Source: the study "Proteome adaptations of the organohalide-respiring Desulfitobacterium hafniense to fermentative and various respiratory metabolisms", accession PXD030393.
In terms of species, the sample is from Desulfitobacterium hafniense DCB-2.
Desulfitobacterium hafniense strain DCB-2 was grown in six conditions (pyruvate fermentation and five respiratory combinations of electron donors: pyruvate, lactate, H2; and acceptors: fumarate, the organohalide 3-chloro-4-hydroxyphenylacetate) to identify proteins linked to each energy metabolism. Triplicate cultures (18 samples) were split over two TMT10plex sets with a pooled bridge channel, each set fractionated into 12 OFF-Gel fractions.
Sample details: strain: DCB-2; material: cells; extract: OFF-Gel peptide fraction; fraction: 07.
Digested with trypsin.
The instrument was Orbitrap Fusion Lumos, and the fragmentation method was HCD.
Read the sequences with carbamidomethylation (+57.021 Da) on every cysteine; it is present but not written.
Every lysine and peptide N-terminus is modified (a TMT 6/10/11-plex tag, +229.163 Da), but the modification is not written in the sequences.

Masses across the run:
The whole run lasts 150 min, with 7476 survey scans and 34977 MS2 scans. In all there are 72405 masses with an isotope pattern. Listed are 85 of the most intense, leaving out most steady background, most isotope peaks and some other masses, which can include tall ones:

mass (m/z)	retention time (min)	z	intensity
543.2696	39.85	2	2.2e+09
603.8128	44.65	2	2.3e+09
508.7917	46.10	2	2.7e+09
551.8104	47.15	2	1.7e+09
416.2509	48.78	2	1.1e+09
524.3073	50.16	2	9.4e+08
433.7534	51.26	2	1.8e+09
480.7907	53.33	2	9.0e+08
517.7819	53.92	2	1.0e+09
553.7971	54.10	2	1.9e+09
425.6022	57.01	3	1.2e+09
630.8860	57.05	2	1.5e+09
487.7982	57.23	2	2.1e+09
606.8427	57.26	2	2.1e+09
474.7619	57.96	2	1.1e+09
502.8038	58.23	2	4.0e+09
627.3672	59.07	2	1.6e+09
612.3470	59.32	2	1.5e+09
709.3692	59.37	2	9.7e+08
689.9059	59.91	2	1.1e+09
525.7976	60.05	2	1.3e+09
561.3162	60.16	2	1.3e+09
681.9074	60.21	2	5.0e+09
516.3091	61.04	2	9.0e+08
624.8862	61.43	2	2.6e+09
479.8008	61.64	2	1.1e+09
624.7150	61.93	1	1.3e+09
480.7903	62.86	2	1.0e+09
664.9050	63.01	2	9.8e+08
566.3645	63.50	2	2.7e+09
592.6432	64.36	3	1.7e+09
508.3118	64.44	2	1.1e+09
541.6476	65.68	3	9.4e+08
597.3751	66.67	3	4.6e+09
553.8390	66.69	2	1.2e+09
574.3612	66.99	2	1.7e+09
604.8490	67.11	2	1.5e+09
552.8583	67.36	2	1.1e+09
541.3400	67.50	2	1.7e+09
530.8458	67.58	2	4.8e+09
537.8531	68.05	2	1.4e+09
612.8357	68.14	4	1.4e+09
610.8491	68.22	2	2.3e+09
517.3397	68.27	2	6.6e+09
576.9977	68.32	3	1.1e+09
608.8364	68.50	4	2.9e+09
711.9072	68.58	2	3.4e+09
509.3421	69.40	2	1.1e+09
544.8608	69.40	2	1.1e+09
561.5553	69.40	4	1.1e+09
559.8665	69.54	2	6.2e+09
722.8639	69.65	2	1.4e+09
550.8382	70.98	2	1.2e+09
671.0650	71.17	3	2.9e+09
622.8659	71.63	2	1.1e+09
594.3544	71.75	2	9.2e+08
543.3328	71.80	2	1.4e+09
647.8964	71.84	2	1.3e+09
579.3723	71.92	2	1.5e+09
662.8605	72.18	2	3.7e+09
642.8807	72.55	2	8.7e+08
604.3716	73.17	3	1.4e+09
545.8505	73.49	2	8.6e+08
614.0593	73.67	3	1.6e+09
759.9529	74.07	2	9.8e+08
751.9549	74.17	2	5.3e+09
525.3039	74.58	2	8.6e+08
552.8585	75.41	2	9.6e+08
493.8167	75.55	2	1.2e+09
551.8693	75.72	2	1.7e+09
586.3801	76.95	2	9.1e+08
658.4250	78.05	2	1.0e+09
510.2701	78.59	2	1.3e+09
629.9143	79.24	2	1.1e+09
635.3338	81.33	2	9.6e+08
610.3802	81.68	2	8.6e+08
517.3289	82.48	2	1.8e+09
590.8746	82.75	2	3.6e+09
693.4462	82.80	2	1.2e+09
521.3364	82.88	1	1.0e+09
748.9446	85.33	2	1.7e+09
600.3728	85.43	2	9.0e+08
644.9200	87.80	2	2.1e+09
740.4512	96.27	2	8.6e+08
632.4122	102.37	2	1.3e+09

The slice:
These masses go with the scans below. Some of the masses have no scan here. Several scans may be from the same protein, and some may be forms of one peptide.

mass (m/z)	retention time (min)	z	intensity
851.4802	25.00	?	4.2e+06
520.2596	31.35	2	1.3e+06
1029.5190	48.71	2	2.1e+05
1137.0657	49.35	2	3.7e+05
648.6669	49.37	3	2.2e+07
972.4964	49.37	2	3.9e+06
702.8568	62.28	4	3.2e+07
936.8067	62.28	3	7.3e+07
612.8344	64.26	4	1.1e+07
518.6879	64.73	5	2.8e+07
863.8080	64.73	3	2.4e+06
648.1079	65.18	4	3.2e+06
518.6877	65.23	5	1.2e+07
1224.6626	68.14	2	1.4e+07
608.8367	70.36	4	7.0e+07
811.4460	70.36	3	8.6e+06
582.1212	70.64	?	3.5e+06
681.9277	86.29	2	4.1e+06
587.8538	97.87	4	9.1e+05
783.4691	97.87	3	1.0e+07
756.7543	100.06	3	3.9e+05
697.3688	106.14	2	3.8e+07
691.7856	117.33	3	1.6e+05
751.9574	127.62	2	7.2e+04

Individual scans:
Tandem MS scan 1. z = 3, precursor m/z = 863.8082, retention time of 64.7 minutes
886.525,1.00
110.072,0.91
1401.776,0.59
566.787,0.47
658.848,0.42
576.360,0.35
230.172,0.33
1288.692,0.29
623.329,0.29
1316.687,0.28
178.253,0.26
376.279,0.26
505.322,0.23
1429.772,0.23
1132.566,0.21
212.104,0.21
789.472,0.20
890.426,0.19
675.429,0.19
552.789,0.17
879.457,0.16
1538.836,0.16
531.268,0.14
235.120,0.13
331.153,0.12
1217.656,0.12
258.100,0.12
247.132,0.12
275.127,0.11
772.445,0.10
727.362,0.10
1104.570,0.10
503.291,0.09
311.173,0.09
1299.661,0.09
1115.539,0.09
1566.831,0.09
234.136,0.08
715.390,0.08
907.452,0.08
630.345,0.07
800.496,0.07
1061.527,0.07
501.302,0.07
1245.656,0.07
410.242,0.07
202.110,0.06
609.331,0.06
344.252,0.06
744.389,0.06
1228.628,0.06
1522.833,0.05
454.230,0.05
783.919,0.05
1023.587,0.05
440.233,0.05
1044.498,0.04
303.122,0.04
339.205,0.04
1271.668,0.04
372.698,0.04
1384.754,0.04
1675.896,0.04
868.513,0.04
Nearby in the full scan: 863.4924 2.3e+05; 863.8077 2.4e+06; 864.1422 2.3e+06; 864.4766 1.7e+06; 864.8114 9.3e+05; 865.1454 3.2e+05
Candidates:
- RDQ[Deamidated]NYPGAIAIHHPNVAEK: fairly high, 95%
Peak labels: 110.072 = Imm-H | 212.104 = internal-PN | 230.172 = intact tag | 235.120 = internal-HP | 247.132 = internal-HH-CO | 275.127 = internal-HH | 311.173 = internal-PNV | 339.205 = internal-PGAI | 372.698 = b4 2+ | 376.279 = y1 | 410.242 = internal-PGAIA | 454.230 = b5 2+ | 501.302 = b2 | 503.291 = y7-H2O 2+ | 505.322 = y2 | 531.268 = b7 2+ | 566.787 = b8 2+ | 576.360 = y3 | 623.329 = b9 2+ | 630.345 = b3 | 658.848 = b10 2+ | 675.429 = y4 | 715.390 = b11 2+ | 727.362 = b4-NH3 | 744.389 = b4 | 772.445 = y5-NH3 | 783.919 = b12 2+ | 789.472 = y5 | 868.513 = y6-H2O | 879.457 = a5 | 886.525 = y6 | 890.426 = b5-NH3 | 907.452 = b5 | 1023.587 = y7 | 1044.498 = b7-NH3 | 1061.527 = b7 | 1104.570 = a8 | 1115.539 = b8-NH3 | 1132.566 = b8 | 1217.656 = a9 | 1228.628 = b9-NH3 | 1245.656 = b9 | 1288.692 = a10 | 1299.661 = b10-NH3 | 1316.687 = b10 | 1401.776 = a11 | 1429.772 = b11 | 1538.836 = a12 | 1566.831 = b12

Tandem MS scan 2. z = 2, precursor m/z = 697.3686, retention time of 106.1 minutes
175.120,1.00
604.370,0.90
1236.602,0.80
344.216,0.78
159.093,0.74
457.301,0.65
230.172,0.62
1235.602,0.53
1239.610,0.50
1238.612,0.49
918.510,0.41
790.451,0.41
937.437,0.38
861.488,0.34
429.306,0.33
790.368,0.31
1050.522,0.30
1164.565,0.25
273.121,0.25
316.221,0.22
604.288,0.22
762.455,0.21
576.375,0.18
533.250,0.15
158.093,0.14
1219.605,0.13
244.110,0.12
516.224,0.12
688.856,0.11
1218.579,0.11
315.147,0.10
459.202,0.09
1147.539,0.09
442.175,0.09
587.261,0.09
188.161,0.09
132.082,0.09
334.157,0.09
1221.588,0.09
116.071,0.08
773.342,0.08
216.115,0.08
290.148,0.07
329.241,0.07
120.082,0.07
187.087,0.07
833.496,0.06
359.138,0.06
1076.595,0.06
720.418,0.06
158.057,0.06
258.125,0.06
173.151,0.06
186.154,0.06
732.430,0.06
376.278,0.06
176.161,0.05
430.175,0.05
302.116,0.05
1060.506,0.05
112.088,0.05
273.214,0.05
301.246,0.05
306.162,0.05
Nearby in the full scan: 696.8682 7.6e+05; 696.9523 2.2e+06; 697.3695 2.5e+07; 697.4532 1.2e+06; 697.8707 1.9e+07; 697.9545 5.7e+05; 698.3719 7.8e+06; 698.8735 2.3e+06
Candidates:
- NLFWAGWDR: high, 99%
Peak labels: 112.088 = Imm-R-NH3 | 120.082 = Imm-F | 158.093 = y1-NH3 | 159.093 = Imm-W | 175.120 = y1 | 216.115 = internal-GW-CO | 230.172 = intact tag | 244.110 = internal-GW | 258.125 = y4-H2O 2+ | 273.121 = y2-NH3 | 290.148 = y2 | 302.116 = internal-WD | 306.162 = internal-FW-CO | 315.147 = internal-WAG | 316.221 = a1 | 334.157 = internal-FW | 344.216 = b1 | 359.138 = internal-GWD | 429.306 = a2 | 430.175 = internal-AGWD | 457.301 = b2 | 459.202 = y3-NH3 | 516.224 = y4-NH3 | 533.250 = y4 | 576.375 = a3 | 587.261 = y5-NH3 | 604.288 = y5 | 604.370 = b3 | 688.856 = prec-NH3 2+ | 762.455 = a4 | 773.342 = y6-NH3 | 790.368 = y6 | 790.451 = b4 | 833.496 = a5 | 861.488 = b5 | 918.510 = b6 | 937.437 = y7 | 1050.522 = y8

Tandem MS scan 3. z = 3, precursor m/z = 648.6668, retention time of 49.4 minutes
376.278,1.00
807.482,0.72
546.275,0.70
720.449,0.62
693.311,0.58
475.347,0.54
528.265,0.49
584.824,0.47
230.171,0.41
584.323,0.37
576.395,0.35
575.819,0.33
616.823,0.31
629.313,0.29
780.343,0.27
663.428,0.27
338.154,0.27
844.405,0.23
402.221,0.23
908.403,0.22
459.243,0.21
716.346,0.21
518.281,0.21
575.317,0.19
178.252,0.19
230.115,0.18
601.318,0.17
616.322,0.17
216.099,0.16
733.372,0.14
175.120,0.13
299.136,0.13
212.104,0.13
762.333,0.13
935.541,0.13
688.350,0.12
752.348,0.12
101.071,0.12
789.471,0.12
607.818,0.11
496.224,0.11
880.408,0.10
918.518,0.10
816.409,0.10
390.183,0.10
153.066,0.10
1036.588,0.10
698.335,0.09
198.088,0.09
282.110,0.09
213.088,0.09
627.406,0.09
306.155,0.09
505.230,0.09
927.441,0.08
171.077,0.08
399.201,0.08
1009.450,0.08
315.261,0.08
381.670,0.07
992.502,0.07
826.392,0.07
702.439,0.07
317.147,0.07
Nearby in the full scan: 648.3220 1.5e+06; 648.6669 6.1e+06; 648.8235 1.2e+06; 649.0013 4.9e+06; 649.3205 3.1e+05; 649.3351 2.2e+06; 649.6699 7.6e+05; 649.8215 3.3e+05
Candidates:
- GDGSM[Oxidation]SQTQSGSTVK: high, 99%
Peak labels: 101.071 = Imm-Q | 198.088 = internal-SQ-H2O | 212.104 = internal-QT-H2O | 216.099 = internal-SQ | 230.115 = internal-QT | 230.171 = intact tag | 299.136 = internal-SQT-H2O | 317.147 = internal-SQT | 376.278 = y1 | 402.221 = b2 | 459.243 = b3 | 475.347 = y2 | 518.281 = a4 | 528.265 = b4-H2O | 546.275 = b4 | 576.395 = y3 | 629.313 = b5-CH4SO | 663.428 = y4 | 693.311 = b5 | 702.439 = y5-H2O | 716.346 = b6-CH4SO | 720.449 = y5 | 752.348 = a6 | 762.333 = b6-H2O | 780.343 = b6 | 789.471 = y6-H2O | 807.482 = y6 | 844.405 = b7-CH4SO | 880.408 = a7 | 908.403 = b7 | 918.518 = y7-NH3 | 935.541 = y7 | 1009.450 = b8 | 1036.588 = y8

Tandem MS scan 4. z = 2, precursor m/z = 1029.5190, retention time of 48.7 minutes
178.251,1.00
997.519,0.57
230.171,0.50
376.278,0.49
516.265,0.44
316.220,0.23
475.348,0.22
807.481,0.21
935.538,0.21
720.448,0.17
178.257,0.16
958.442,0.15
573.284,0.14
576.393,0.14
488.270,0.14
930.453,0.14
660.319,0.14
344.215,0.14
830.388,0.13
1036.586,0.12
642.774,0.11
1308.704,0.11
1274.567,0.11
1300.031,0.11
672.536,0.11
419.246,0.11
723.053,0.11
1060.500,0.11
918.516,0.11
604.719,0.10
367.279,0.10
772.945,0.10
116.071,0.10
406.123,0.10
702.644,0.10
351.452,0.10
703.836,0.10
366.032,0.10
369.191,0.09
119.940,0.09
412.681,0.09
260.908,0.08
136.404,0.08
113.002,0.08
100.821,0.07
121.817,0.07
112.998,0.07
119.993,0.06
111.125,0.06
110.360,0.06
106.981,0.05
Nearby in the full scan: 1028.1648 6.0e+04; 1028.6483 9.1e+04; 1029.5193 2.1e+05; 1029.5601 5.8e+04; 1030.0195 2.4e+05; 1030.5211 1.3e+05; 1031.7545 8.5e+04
Compared with scan 3, this peptide measures about 114.04 Da heavier. Shared peaks include that scan's y1, y2, y3, y5, y6, y7 and y8. Shifted by that mass: that scan's b2 to 516.265 (b3 here), b3 to 573.284 (b4 here), b4 to 660.319 (b5 here).
Candidates:
- NGDGSM[Oxidation]SQTQSGSTVK: high, 99%
Peak labels: 230.171 = intact tag | 316.220 = a1 | 344.215 = b1 | 376.278 = y1 | 475.348 = y2 | 488.270 = a3 | 516.265 = b3 | 573.284 = b4 | 576.393 = y3 | 660.319 = b5 | 720.448 = y5 | 807.481 = y6 | 830.388 = b7-CH4SO | 918.516 = y7-NH3 | 935.538 = y7 | 958.442 = b8-CH4SO | 997.519 = prec-CH4SO 2+ | 1036.586 = y8

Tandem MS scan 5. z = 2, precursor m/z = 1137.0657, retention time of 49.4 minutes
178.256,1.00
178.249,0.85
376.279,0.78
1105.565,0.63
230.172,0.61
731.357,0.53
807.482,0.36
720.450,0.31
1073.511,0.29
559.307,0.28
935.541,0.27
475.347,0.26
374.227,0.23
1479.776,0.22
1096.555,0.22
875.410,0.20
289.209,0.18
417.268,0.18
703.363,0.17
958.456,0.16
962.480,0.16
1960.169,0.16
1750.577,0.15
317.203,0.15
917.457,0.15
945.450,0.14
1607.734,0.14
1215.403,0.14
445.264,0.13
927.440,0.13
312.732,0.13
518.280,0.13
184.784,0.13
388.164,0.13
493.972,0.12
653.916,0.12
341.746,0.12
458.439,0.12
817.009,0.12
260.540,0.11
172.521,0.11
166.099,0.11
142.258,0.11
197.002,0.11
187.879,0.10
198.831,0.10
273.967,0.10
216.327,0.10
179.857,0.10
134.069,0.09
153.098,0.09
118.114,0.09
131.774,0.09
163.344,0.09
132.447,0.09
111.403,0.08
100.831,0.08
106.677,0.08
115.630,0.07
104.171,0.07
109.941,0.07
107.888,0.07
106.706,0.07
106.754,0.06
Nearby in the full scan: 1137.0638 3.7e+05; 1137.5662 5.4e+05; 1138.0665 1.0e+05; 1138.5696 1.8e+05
Relative to scan 4, this peptide measures about 215.09 Da heavier. The peaks in common include scan 4's y1, y2, y5, y6 and y7. Shifted by that mass: that scan's b1 to 559.307 (b4 here), b3 to 731.357 (b6 here), b5 to 875.410 (b8 here).
Candidates:
- SGANGDGSM[Oxidation]SQTQSGSTVK: high, 99%
Peak labels: 230.172 = intact tag | 289.209 = a1 | 317.203 = b1 | 374.227 = b2 | 376.279 = y1 | 417.268 = a3 | 445.264 = b3 | 475.347 = y2 | 559.307 = b4 | 703.363 = a6 | 720.450 = y5 | 731.357 = b6 | 807.482 = y6 | 875.410 = b8 | 935.541 = y7

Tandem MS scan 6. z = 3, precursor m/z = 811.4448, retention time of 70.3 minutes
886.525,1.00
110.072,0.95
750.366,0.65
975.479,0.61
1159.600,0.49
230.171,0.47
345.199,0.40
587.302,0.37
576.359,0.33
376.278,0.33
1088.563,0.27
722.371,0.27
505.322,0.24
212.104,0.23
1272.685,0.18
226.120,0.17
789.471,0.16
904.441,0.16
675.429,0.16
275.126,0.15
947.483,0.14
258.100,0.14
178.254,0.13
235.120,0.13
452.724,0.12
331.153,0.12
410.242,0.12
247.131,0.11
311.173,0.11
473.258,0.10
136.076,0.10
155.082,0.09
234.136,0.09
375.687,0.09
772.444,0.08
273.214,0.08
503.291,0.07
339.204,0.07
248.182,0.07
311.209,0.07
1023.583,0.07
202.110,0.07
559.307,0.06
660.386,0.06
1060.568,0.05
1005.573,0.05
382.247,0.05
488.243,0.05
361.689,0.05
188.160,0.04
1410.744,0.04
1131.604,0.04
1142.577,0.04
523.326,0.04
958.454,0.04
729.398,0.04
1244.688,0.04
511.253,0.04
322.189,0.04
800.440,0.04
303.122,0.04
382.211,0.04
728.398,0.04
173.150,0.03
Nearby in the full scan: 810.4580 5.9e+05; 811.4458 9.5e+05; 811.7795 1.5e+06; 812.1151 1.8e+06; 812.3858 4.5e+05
Compared with scan 1, the neutral mass is about 157.09 Da lighter. Shared peaks include scan 1's y1, y2, y3, y4, y5, y6 and y7. Moved by the same mass: that scan's b3 to 473.258 (b2 here), b4 to 587.302 (b3 here), b5 to 750.366 (b4 here), b7 to 904.441 (b6 here), b8 to 975.479 (b7 here).
Candidates:
- DQNYPGAIAIHHPNVAEK: high, 99%
Peak labels: 110.072 = Imm-H | 136.076 = Imm-Y | 155.082 = internal-PG | 212.104 = internal-PN | 226.120 = internal-PGA | 230.171 = intact tag | 235.120 = internal-HP | 247.131 = internal-HH-CO | 275.126 = internal-HH | 311.173 = internal-PNV | 322.189 = internal-AIH | 339.204 = internal-PGAI | 345.199 = b1 | 376.278 = y1 | 382.211 = internal-PNVA | 410.242 = internal-PGAIA | 473.258 = b2 | 503.291 = y7-H2O 2+ | 505.322 = y2 | 511.253 = internal-PNVAE | 523.326 = internal-PGAIAI | 559.307 = a3 | 576.359 = y3 | 587.302 = b3 | 675.429 = y4 | 722.371 = a4 | 750.366 = b4 | 772.444 = y5-NH3 | 789.471 = y5 | 886.525 = y6 | 904.441 = b6 | 947.483 = a7 | 958.454 = b7-NH3 | 975.479 = b7 | 1005.573 = y7-H2O | 1023.583 = y7 | 1060.568 = a8 | 1088.563 = b8 | 1131.604 = a9 | 1142.577 = b9-NH3 | 1159.600 = b9 | 1244.688 = a10 | 1272.685 = b10

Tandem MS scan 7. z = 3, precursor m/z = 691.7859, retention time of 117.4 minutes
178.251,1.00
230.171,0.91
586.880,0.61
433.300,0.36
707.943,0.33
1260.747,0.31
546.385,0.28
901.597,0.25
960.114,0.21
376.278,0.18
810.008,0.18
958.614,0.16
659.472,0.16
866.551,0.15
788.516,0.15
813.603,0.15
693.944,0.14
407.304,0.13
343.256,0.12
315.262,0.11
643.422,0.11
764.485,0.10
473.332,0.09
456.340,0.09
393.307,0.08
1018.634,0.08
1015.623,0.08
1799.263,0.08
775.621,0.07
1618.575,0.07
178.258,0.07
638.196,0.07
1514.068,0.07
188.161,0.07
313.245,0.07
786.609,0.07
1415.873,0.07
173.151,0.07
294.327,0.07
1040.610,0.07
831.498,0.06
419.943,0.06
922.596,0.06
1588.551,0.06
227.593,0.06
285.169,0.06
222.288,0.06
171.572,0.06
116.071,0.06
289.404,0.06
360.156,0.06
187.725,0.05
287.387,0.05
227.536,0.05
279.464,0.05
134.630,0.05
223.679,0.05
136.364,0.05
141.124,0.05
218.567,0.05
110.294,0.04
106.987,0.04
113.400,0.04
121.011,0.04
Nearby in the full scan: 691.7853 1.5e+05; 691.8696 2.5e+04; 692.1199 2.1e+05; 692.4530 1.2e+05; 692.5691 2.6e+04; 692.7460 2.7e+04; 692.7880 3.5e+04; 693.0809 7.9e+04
Candidates:
- ILKPFDLEILGK: high, 99%
Peak labels: 230.171 = intact tag | 315.262 = a1 | 343.256 = b1 | 360.156 = internal-PFD | 376.278 = y1 | 407.304 = b3 2+ | 433.300 = y2 | 456.340 = b2 | 546.385 = y3 | 586.880 = b6 2+ | 643.422 = b7 2+ | 659.472 = y4 | 707.943 = b8 2+ | 764.485 = b9 2+ | 788.516 = y5 | 813.603 = b3 | 901.597 = y6 | 1260.747 = y9

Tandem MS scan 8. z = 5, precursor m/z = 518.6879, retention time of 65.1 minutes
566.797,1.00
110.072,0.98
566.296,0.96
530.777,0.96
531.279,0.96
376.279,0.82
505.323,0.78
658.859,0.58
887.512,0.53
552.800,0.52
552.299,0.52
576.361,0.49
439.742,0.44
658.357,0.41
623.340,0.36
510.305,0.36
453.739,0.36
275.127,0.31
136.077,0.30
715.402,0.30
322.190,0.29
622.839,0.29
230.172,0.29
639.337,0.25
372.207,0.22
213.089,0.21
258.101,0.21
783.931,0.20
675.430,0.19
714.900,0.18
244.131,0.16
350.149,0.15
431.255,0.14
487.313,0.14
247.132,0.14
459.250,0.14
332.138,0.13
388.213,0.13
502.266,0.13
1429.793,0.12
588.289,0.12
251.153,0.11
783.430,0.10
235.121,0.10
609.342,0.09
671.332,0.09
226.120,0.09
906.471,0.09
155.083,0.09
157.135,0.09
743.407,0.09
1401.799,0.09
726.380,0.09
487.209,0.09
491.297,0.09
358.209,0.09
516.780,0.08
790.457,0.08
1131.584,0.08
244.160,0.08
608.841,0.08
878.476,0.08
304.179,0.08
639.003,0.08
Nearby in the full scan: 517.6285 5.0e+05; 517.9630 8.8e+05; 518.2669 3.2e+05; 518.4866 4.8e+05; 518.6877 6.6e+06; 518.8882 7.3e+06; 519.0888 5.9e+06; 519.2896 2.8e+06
Same neutral mass as scan 1, at another charge and at about the same time. A modification may sit on another residue here, which would move the fragments between the two sites. The peaks in common include scan 1's y1, y2, y3 and y4.
Candidates:
- RDQNYPGAIAIHHPN[Deamidated]VAEK: high, 99%
Peak labels: 110.072 = Imm-H | 136.077 = Imm-Y | 155.083 = internal-PG | 213.089 = internal-PN[Deamidated] | 226.120 = internal-PGA | 230.172 = intact tag | 235.121 = internal-HP | 244.160 = y2-H2O 2+ | 247.132 = internal-HH-CO | 251.153 = b2 2+ | 275.127 = internal-HH | 322.190 = internal-AIH | 350.149 = internal-HPN[Deamidated] | 372.207 = b4 2+ | 376.279 = y1 | 388.213 = internal-IHH | 453.739 = b5 2+ | 459.250 = internal-AIHH | 487.209 = internal-HHPN[Deamidated] | 487.313 = y2-H2O | 502.266 = b6 2+ | 505.323 = y2 | 530.777 = b7 2+ | 531.279 = b7 2+ isotope | 566.296 = b8 2+ | 566.797 = b8 2+ isotope | 576.361 = y3 | 622.839 = b9 2+ | 623.340 = b9 2+ isotope | 639.003 = b15 3+ | 658.357 = b10 2+ | 658.859 = b10 2+ isotope | 675.430 = y4 | 714.900 = b11 2+ | 715.402 = b11 2+ isotope | 726.380 = b4-NH3 | 743.407 = b4 | 783.430 = b12 2+ | 790.457 = y5 | 878.476 = a5 | 887.512 = y6 | 906.471 = b5 | 1131.584 = b8

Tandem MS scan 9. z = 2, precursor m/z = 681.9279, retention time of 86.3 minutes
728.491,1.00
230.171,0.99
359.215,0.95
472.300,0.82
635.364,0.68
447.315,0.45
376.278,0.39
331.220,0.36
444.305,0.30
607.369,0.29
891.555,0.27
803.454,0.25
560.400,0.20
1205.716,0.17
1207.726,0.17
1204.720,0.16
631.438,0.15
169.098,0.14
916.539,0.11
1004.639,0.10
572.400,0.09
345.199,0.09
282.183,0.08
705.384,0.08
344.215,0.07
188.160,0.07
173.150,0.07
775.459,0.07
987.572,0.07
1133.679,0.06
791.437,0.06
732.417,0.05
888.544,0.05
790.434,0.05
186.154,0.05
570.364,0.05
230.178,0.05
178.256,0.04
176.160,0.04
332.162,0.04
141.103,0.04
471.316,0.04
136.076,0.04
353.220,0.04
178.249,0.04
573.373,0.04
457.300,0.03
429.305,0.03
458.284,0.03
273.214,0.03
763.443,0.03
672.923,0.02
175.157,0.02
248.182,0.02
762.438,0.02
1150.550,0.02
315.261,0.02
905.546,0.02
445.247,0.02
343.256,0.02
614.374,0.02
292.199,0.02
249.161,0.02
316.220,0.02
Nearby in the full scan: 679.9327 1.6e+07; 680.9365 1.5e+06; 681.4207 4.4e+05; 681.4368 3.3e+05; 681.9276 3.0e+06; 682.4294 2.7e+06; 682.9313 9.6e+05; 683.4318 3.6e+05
Candidates:
- ELYPAIAK: high, 99%
Peak labels: 136.076 = Imm-Y | 141.103 = internal-PA-CO | 169.098 = internal-PA | 230.171 = intact tag | 282.183 = internal-PAI | 316.220 = y4 2+ | 331.220 = a1 | 332.162 = internal-YPA | 353.220 = internal-PAIA | 359.215 = b1 | 376.278 = y1 | 429.305 = y2-H2O | 444.305 = a2 | 445.247 = internal-LYPA | 447.315 = y2 | 472.300 = b2 | 560.400 = y3 | 607.369 = a3 | 631.438 = y4 | 635.364 = b3 | 672.923 = prec-H2O 2+ | 728.491 = y5 | 732.417 = b4 | 775.459 = a5 | 803.454 = b5 | 888.544 = a6 | 891.555 = y6 | 916.539 = b6 | 987.572 = b7 | 1004.639 = y7

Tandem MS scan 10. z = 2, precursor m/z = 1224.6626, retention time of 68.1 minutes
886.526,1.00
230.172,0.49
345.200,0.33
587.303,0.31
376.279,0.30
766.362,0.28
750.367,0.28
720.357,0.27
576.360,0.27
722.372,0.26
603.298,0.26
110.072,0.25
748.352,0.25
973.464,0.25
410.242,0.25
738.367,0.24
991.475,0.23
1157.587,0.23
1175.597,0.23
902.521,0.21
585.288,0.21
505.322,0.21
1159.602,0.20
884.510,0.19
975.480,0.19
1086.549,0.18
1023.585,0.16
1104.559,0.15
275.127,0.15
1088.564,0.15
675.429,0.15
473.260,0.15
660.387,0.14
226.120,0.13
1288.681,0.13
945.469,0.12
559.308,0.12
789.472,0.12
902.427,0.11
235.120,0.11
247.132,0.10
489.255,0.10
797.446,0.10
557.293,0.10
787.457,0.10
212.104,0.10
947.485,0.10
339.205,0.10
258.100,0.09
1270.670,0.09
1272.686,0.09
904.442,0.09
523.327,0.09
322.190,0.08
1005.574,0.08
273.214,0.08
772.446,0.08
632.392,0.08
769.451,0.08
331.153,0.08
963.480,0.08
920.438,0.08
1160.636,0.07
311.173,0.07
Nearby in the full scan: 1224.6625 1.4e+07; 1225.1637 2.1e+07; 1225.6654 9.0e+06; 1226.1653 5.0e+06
Compared with scan 6, the neutral mass is about 16.00 Da heavier. Shared peaks include scan 6's b4, y1, y2, y3, y4, y5, y6 and y7. Moved by the same mass: that scan's b6 to 920.438, b7 to 991.475, b8 to 1104.559, b9 to 1175.597, b10 to 1288.681.
Candidates:
- DQNYP[Oxidation]GAIAIHHPNVAEK: medium, 65%
- another sequence or form: very low, 35%
Peak labels: 110.072 = Imm-H | 212.104 = internal-PN | 230.172 = intact tag | 235.120 = internal-HP | 247.132 = internal-HH-CO | 275.127 = internal-HH | 311.173 = internal-PNV | 322.190 = internal-AIH | 345.200 = b1 | 376.279 = y1 | 473.260 = b2 | 505.322 = y2 | 559.308 = a3 | 576.360 = y3 | 587.303 = b3 | 675.429 = y4 | 722.372 = a4 | 750.367 = b4 | 772.446 = y5-NH3 | 789.472 = y5 | 886.526 = y6 | 902.427 = b6-H2O | 920.438 = b6 | 963.480 = a7 | 973.464 = b7-H2O | 991.475 = b7 | 1005.574 = y7-H2O | 1023.585 = y7 | 1086.549 = b8-H2O | 1104.559 = b8 | 1157.587 = b9-H2O | 1160.636 = y8 | 1175.597 = b9 | 1270.670 = b10-H2O | 1288.681 = b10

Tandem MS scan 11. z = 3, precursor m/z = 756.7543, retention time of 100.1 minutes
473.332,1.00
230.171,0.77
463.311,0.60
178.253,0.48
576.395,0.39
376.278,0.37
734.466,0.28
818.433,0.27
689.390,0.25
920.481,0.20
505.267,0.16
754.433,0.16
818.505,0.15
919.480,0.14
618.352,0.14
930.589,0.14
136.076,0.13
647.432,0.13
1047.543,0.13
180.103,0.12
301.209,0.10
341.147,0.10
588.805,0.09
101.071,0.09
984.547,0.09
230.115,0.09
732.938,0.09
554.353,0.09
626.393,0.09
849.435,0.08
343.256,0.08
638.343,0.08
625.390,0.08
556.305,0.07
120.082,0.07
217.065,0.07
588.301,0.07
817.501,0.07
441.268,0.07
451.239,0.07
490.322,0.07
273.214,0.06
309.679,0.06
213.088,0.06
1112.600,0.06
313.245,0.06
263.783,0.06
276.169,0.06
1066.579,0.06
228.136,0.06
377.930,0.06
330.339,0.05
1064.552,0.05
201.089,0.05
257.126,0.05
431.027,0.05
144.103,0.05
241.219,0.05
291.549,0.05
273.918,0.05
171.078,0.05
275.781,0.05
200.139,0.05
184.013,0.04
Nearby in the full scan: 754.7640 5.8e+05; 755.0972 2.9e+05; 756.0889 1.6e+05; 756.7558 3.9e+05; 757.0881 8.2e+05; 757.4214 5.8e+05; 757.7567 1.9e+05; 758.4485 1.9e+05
Candidates:
- M[Oxidation]QLAETQQVLM[Oxidation]SAISK: high, 99%
Peak labels: 101.071 = Imm-Q | 230.171 = intact tag | 376.278 = y1 | 441.268 = b2-CH4SO | 463.311 = y2 | 505.267 = b2 | 554.353 = b3-CH4SO | 576.395 = y3 | 618.352 = b3 | 625.390 = b4-CH4SO | 647.432 = y4 | 689.390 = b4 | 734.466 = y5 | 754.433 = b5-CH4SO | 817.501 = y6-CH4SO | 818.433 = b5 | 919.480 = b6 | 930.589 = y7-CH4SO | 1047.543 = b7

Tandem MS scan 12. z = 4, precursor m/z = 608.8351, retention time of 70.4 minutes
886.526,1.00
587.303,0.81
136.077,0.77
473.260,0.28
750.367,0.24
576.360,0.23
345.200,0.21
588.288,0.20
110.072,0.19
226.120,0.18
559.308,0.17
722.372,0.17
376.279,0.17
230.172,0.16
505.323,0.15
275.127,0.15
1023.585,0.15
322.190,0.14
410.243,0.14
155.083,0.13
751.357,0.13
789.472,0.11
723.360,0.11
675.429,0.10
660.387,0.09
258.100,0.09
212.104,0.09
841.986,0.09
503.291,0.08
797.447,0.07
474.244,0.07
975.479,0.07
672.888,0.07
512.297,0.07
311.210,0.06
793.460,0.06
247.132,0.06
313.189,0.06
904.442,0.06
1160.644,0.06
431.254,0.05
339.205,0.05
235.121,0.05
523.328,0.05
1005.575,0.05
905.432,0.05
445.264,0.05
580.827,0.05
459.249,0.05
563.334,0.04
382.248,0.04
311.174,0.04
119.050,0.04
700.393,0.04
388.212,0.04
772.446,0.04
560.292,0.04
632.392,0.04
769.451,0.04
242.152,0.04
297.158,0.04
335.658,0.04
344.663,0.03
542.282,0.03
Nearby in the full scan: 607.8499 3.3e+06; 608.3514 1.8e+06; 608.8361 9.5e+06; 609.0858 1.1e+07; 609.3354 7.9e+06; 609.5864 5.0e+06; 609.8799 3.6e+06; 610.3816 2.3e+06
Same neutral mass as scan 6, in a different charge state and at about the same time. Shared peaks include scan 6's b7, y1, y2, y3, y4, y5, y6 and y7.
Candidates:
- DQNYPGAIAIHHPNVAEK: high, 99%
Peak labels: 110.072 = Imm-H | 136.077 = Imm-Y | 155.083 = internal-PG | 212.104 = internal-PN | 226.120 = internal-PGA | 230.172 = intact tag | 235.121 = internal-HP | 242.152 = internal-GAI | 247.132 = internal-HH-CO | 275.127 = internal-HH | 311.174 = internal-PNV | 313.189 = internal-GAIA | 322.190 = internal-AIH | 339.205 = internal-PGAI | 345.200 = b1 | 376.279 = y1 | 388.212 = internal-IHH | 410.243 = internal-PGAIA | 445.264 = a2 | 459.249 = internal-AIHH | 473.260 = b2 | 503.291 = y7-H2O 2+ | 505.323 = y2 | 512.297 = y7 2+ | 523.328 = internal-PGAIAI | 559.308 = a3 | 576.360 = y3 | 580.827 = y8 2+ | 587.303 = b3 | 672.888 = y10 2+ | 675.429 = y4 | 722.372 = a4 | 750.367 = b4 | 772.446 = y5-NH3 | 789.472 = y5 | 793.460 = y13 2+ | 841.986 = y14 2+ | 886.526 = y6 | 904.442 = b6 | 975.479 = b7 | 1005.575 = y7-H2O | 1023.585 = y7 | 1160.644 = y8

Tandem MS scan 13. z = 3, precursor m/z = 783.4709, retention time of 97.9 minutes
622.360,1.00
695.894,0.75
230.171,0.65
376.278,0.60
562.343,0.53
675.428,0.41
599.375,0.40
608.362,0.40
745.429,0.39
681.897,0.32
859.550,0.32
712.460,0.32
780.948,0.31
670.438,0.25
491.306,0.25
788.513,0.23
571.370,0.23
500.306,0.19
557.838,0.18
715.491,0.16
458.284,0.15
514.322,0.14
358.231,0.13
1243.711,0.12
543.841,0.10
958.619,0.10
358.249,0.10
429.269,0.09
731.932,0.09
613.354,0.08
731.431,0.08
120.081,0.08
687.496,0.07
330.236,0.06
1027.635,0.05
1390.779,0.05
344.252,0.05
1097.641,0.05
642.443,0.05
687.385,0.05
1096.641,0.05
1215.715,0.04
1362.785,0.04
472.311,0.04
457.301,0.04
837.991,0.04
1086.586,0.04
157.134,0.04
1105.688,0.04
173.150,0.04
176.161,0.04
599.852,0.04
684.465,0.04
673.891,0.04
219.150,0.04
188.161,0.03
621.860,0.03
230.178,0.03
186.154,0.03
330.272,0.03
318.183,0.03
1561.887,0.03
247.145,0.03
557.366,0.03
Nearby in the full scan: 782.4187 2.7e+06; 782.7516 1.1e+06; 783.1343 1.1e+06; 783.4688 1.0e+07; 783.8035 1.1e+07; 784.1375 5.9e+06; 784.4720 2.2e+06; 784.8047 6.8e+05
Candidates:
- QKPTNSEFVALLADK: high, 99%
Peak labels: 120.081 = Imm-F | 219.150 = internal-FV-CO | 230.171 = intact tag | 247.145 = internal-FV | 318.183 = internal-FVA | 330.236 = a1 | 358.231 = b1 | 358.249 = b2 2+ | 376.278 = y1 | 457.301 = b4 2+ | 491.306 = y2 | 514.322 = b5 2+ | 557.838 = b6 2+ | 562.343 = y3 | 613.354 = b7-H2O 2+ | 622.360 = b7 2+ | 675.428 = y4 | 687.385 = b8-NH3 2+ | 687.496 = a2 | 695.894 = b8 2+ | 715.491 = b2 | 745.429 = b9 2+ | 780.948 = b10 2+ | 788.513 = y5 | 859.550 = y6 | 958.619 = y7 | 1027.635 = b5 | 1097.641 = b6-NH3 | 1105.688 = y8 | 1215.715 = a7 | 1243.711 = b7 | 1362.785 = a8 | 1390.779 = b8

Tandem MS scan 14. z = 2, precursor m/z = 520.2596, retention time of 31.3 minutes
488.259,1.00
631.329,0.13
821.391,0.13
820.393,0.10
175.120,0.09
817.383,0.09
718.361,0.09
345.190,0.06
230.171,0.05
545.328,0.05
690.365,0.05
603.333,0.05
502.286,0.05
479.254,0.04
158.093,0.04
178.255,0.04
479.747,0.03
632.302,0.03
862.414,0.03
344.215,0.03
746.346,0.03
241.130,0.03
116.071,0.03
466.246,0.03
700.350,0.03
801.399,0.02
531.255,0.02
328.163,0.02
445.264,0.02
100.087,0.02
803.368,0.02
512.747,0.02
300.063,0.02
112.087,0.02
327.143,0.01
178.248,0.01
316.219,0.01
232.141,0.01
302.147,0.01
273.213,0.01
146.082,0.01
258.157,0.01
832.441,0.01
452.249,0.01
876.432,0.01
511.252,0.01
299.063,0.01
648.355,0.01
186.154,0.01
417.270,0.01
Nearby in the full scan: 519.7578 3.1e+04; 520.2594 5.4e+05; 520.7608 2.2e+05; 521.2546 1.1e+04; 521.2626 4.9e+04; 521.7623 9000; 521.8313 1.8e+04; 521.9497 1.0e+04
Candidates:
- NTGESM[Oxidation]R: high, 99%
Peak labels: 112.087 = Imm-R-NH3 | 158.093 = y1-NH3 | 175.120 = y1 | 230.171 = intact tag | 258.157 = y2-CH4SO | 316.219 = a1 | 344.215 = b1 | 345.190 = y3-CH4SO | 417.270 = a2 | 445.264 = b2 | 488.259 = prec-CH4SO 2+ | 502.286 = b3 | 511.252 = prec-H2O 2+ | 531.255 = y5-CH4SO | 603.333 = a4 | 631.329 = b4 | 632.302 = y6-CH4SO | 690.365 = a5 | 700.350 = b5-H2O | 718.361 = b5 | 801.399 = b6-CH4SO

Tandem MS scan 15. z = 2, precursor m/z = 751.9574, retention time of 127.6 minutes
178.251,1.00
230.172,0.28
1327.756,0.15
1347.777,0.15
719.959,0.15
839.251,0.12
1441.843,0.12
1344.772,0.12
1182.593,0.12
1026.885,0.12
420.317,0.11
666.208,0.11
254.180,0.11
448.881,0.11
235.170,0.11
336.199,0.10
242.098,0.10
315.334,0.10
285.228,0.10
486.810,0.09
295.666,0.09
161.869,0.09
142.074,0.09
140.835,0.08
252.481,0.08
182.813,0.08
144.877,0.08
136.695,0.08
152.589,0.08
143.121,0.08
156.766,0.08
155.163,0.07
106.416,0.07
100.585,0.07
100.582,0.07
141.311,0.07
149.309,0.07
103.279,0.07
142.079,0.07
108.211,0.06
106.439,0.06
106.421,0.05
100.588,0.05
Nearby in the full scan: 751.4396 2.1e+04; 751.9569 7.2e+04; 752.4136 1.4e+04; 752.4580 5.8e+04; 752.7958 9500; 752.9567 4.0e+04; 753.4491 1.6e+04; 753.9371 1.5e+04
Candidates: unknown

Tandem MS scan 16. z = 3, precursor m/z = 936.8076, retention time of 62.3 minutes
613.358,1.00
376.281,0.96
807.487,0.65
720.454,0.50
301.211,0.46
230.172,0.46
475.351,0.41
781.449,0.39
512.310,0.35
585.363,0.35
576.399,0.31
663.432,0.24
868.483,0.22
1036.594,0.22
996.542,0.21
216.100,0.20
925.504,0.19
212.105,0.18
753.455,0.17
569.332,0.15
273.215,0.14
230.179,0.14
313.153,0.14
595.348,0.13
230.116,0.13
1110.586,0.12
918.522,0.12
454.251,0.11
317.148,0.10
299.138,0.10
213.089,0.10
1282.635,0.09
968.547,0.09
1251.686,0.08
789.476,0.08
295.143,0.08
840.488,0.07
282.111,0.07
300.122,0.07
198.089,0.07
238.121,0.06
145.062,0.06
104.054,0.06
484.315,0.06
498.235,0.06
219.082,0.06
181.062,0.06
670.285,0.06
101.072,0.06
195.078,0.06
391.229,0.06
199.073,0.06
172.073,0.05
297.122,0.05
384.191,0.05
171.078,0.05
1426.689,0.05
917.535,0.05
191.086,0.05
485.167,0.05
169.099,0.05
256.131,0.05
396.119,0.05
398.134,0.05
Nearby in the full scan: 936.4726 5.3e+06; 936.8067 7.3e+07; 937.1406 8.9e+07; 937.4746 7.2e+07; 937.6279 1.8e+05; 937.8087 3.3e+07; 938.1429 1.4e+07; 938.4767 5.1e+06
Against scan 5, the neutral mass is about 535.28 Da heavier. The peaks in common include scan 5's y1, y2, y5 and y6.
Candidates:
- APNTPASGANGDGSMSQTQSGSTVK: high, 99%
Peak labels: 101.072 = Imm-Q | 104.054 = Imm-M | 145.062 = internal-SG | 169.099 = internal-PA | 172.073 = internal-NG | 191.086 = internal-SM-CO | 198.089 = internal-NT-H2O | 212.105 = internal-PN | 216.100 = internal-NT | 219.082 = internal-SM | 230.116 = internal-QT | 230.172 = intact tag | 238.121 = internal-PAS-H2O | 256.131 = internal-PAS | 273.215 = a1 | 295.143 = internal-PNT-H2O | 299.138 = internal-SQT-H2O | 301.211 = b1 | 313.153 = internal-PNT | 317.148 = internal-SQT | 376.281 = y1 | 384.191 = internal-NTPA | 475.351 = y2 | 484.315 = a3 | 498.235 = internal-PASGAN | 512.310 = b3 | 576.399 = y3 | 585.363 = a4 | 595.348 = b4-H2O | 613.358 = b4 | 663.432 = y4 | 720.454 = y5 | 753.455 = a6 | 781.449 = b6 | 789.476 = y6-H2O | 807.487 = y6 | 840.488 = a7 | 868.483 = b7 | 917.535 = y7-H2O | 918.522 = y7-NH3 | 925.504 = b8 | 968.547 = a9 | 996.542 = b9 | 1036.594 = y8 | 1110.586 = b10 | 1251.686 = y10 | 1282.635 = b12 | 1426.689 = b14

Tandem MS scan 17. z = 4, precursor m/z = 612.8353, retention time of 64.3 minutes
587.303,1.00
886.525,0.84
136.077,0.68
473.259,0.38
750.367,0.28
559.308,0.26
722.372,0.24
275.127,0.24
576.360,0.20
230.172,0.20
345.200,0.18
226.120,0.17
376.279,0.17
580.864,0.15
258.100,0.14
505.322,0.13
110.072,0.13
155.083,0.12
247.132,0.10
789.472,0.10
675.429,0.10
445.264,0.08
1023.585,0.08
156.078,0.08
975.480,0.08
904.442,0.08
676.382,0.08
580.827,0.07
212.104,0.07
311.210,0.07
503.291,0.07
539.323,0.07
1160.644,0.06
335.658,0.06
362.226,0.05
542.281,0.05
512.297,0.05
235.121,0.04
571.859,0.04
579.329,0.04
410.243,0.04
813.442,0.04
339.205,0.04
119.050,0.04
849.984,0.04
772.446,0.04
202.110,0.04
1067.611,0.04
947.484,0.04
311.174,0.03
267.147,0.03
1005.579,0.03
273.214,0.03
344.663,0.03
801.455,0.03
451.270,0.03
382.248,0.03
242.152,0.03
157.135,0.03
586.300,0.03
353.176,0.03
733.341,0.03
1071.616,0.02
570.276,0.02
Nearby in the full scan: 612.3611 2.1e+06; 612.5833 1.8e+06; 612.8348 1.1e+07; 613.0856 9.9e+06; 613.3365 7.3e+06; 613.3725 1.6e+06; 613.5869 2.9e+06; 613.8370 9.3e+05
Candidates: unknown

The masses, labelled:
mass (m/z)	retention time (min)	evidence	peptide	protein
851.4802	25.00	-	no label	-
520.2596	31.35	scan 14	NTGESM[Oxidation]R	Formylmethanofuran dehydrogenase subunit E region (B8G1P0)
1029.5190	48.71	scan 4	NGDGSM[Oxidation]SQTQSGSTVK	Protease 1 (P15636) of Achromobacter lyticus, a contaminant
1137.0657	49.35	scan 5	SGANGDGSM[Oxidation]SQTQSGSTVK	Protease 1 (P15636) of Achromobacter lyticus, a contaminant
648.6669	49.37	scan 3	GDGSM[Oxidation]SQTQSGSTVK	Protease 1 (P15636) of Achromobacter lyticus, a contaminant
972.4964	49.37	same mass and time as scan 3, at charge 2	GDGSM[Oxidation]SQTQSGSTVK	Protease 1 (P15636) of Achromobacter lyticus, a contaminant
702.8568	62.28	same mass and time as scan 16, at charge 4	APNTPASGANGDGSMSQTQSGSTVK	Protease 1 (P15636) of Achromobacter lyticus, a contaminant
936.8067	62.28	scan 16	APNTPASGANGDGSMSQTQSGSTVK	Protease 1 (P15636) of Achromobacter lyticus, a contaminant
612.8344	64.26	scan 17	no label	-
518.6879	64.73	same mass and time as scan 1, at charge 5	RDQ[Deamidated]NYPGAIAIHHPNVAEK	Protease 1 (P15636) of Achromobacter lyticus, a contaminant
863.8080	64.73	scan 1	RDQ[Deamidated]NYPGAIAIHHPNVAEK	Protease 1 (P15636) of Achromobacter lyticus, a contaminant
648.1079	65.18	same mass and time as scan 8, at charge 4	RDQNYPGAIAIHHPN[Deamidated]VAEK	Protease 1 (P15636) of Achromobacter lyticus, a contaminant
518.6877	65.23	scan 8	RDQNYPGAIAIHHPN[Deamidated]VAEK	Protease 1 (P15636) of Achromobacter lyticus, a contaminant
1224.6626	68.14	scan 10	DQNYP[Oxidation]GAIAIHHPNVAEK (uncertain)	Protease 1 (P15636) of Achromobacter lyticus, a contaminant, if the peptide is right
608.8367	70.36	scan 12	DQNYPGAIAIHHPNVAEK	Protease 1 (P15636) of Achromobacter lyticus, a contaminant
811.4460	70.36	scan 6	DQNYPGAIAIHHPNVAEK	Protease 1 (P15636) of Achromobacter lyticus, a contaminant
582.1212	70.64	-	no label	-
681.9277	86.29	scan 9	ELYPAIAK	Stage 0 sporulation protein A homolog (B8FZY3)
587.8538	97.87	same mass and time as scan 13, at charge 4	QKPTNSEFVALLADK	Stage 0 sporulation protein A homolog (B8FZY3)
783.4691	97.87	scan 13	QKPTNSEFVALLADK	Stage 0 sporulation protein A homolog (B8FZY3)
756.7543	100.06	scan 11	M[Oxidation]QLAETQQVLM[Oxidation]SAISK	Methyltransferase FkbM family (B8FTU0)
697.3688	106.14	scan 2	NLFWAGWDR	Protease 1 (P15636) of Achromobacter lyticus, a contaminant
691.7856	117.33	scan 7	ILKPFDLEILGK	Stage 0 sporulation protein A homolog (B8FZY3)
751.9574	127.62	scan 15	no label	-

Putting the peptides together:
- Scans 1, 2, 3, 4, 5, 6, 8, 12 and 16: 7 peptides of Protease 1 (P15636, Achromobacter lyticus), a common contaminant. These scans cover residues 287-311 and 333-360 of its 653 residues. Scan 10 may belong here too.
- Scans 7, 9 and 13: 3 peptides of Stage 0 sporulation protein A homolog (Dhaf_3021, B8FZY3). These scans cover residues 107-118, 193-200 and 242-256 of its 264 residues.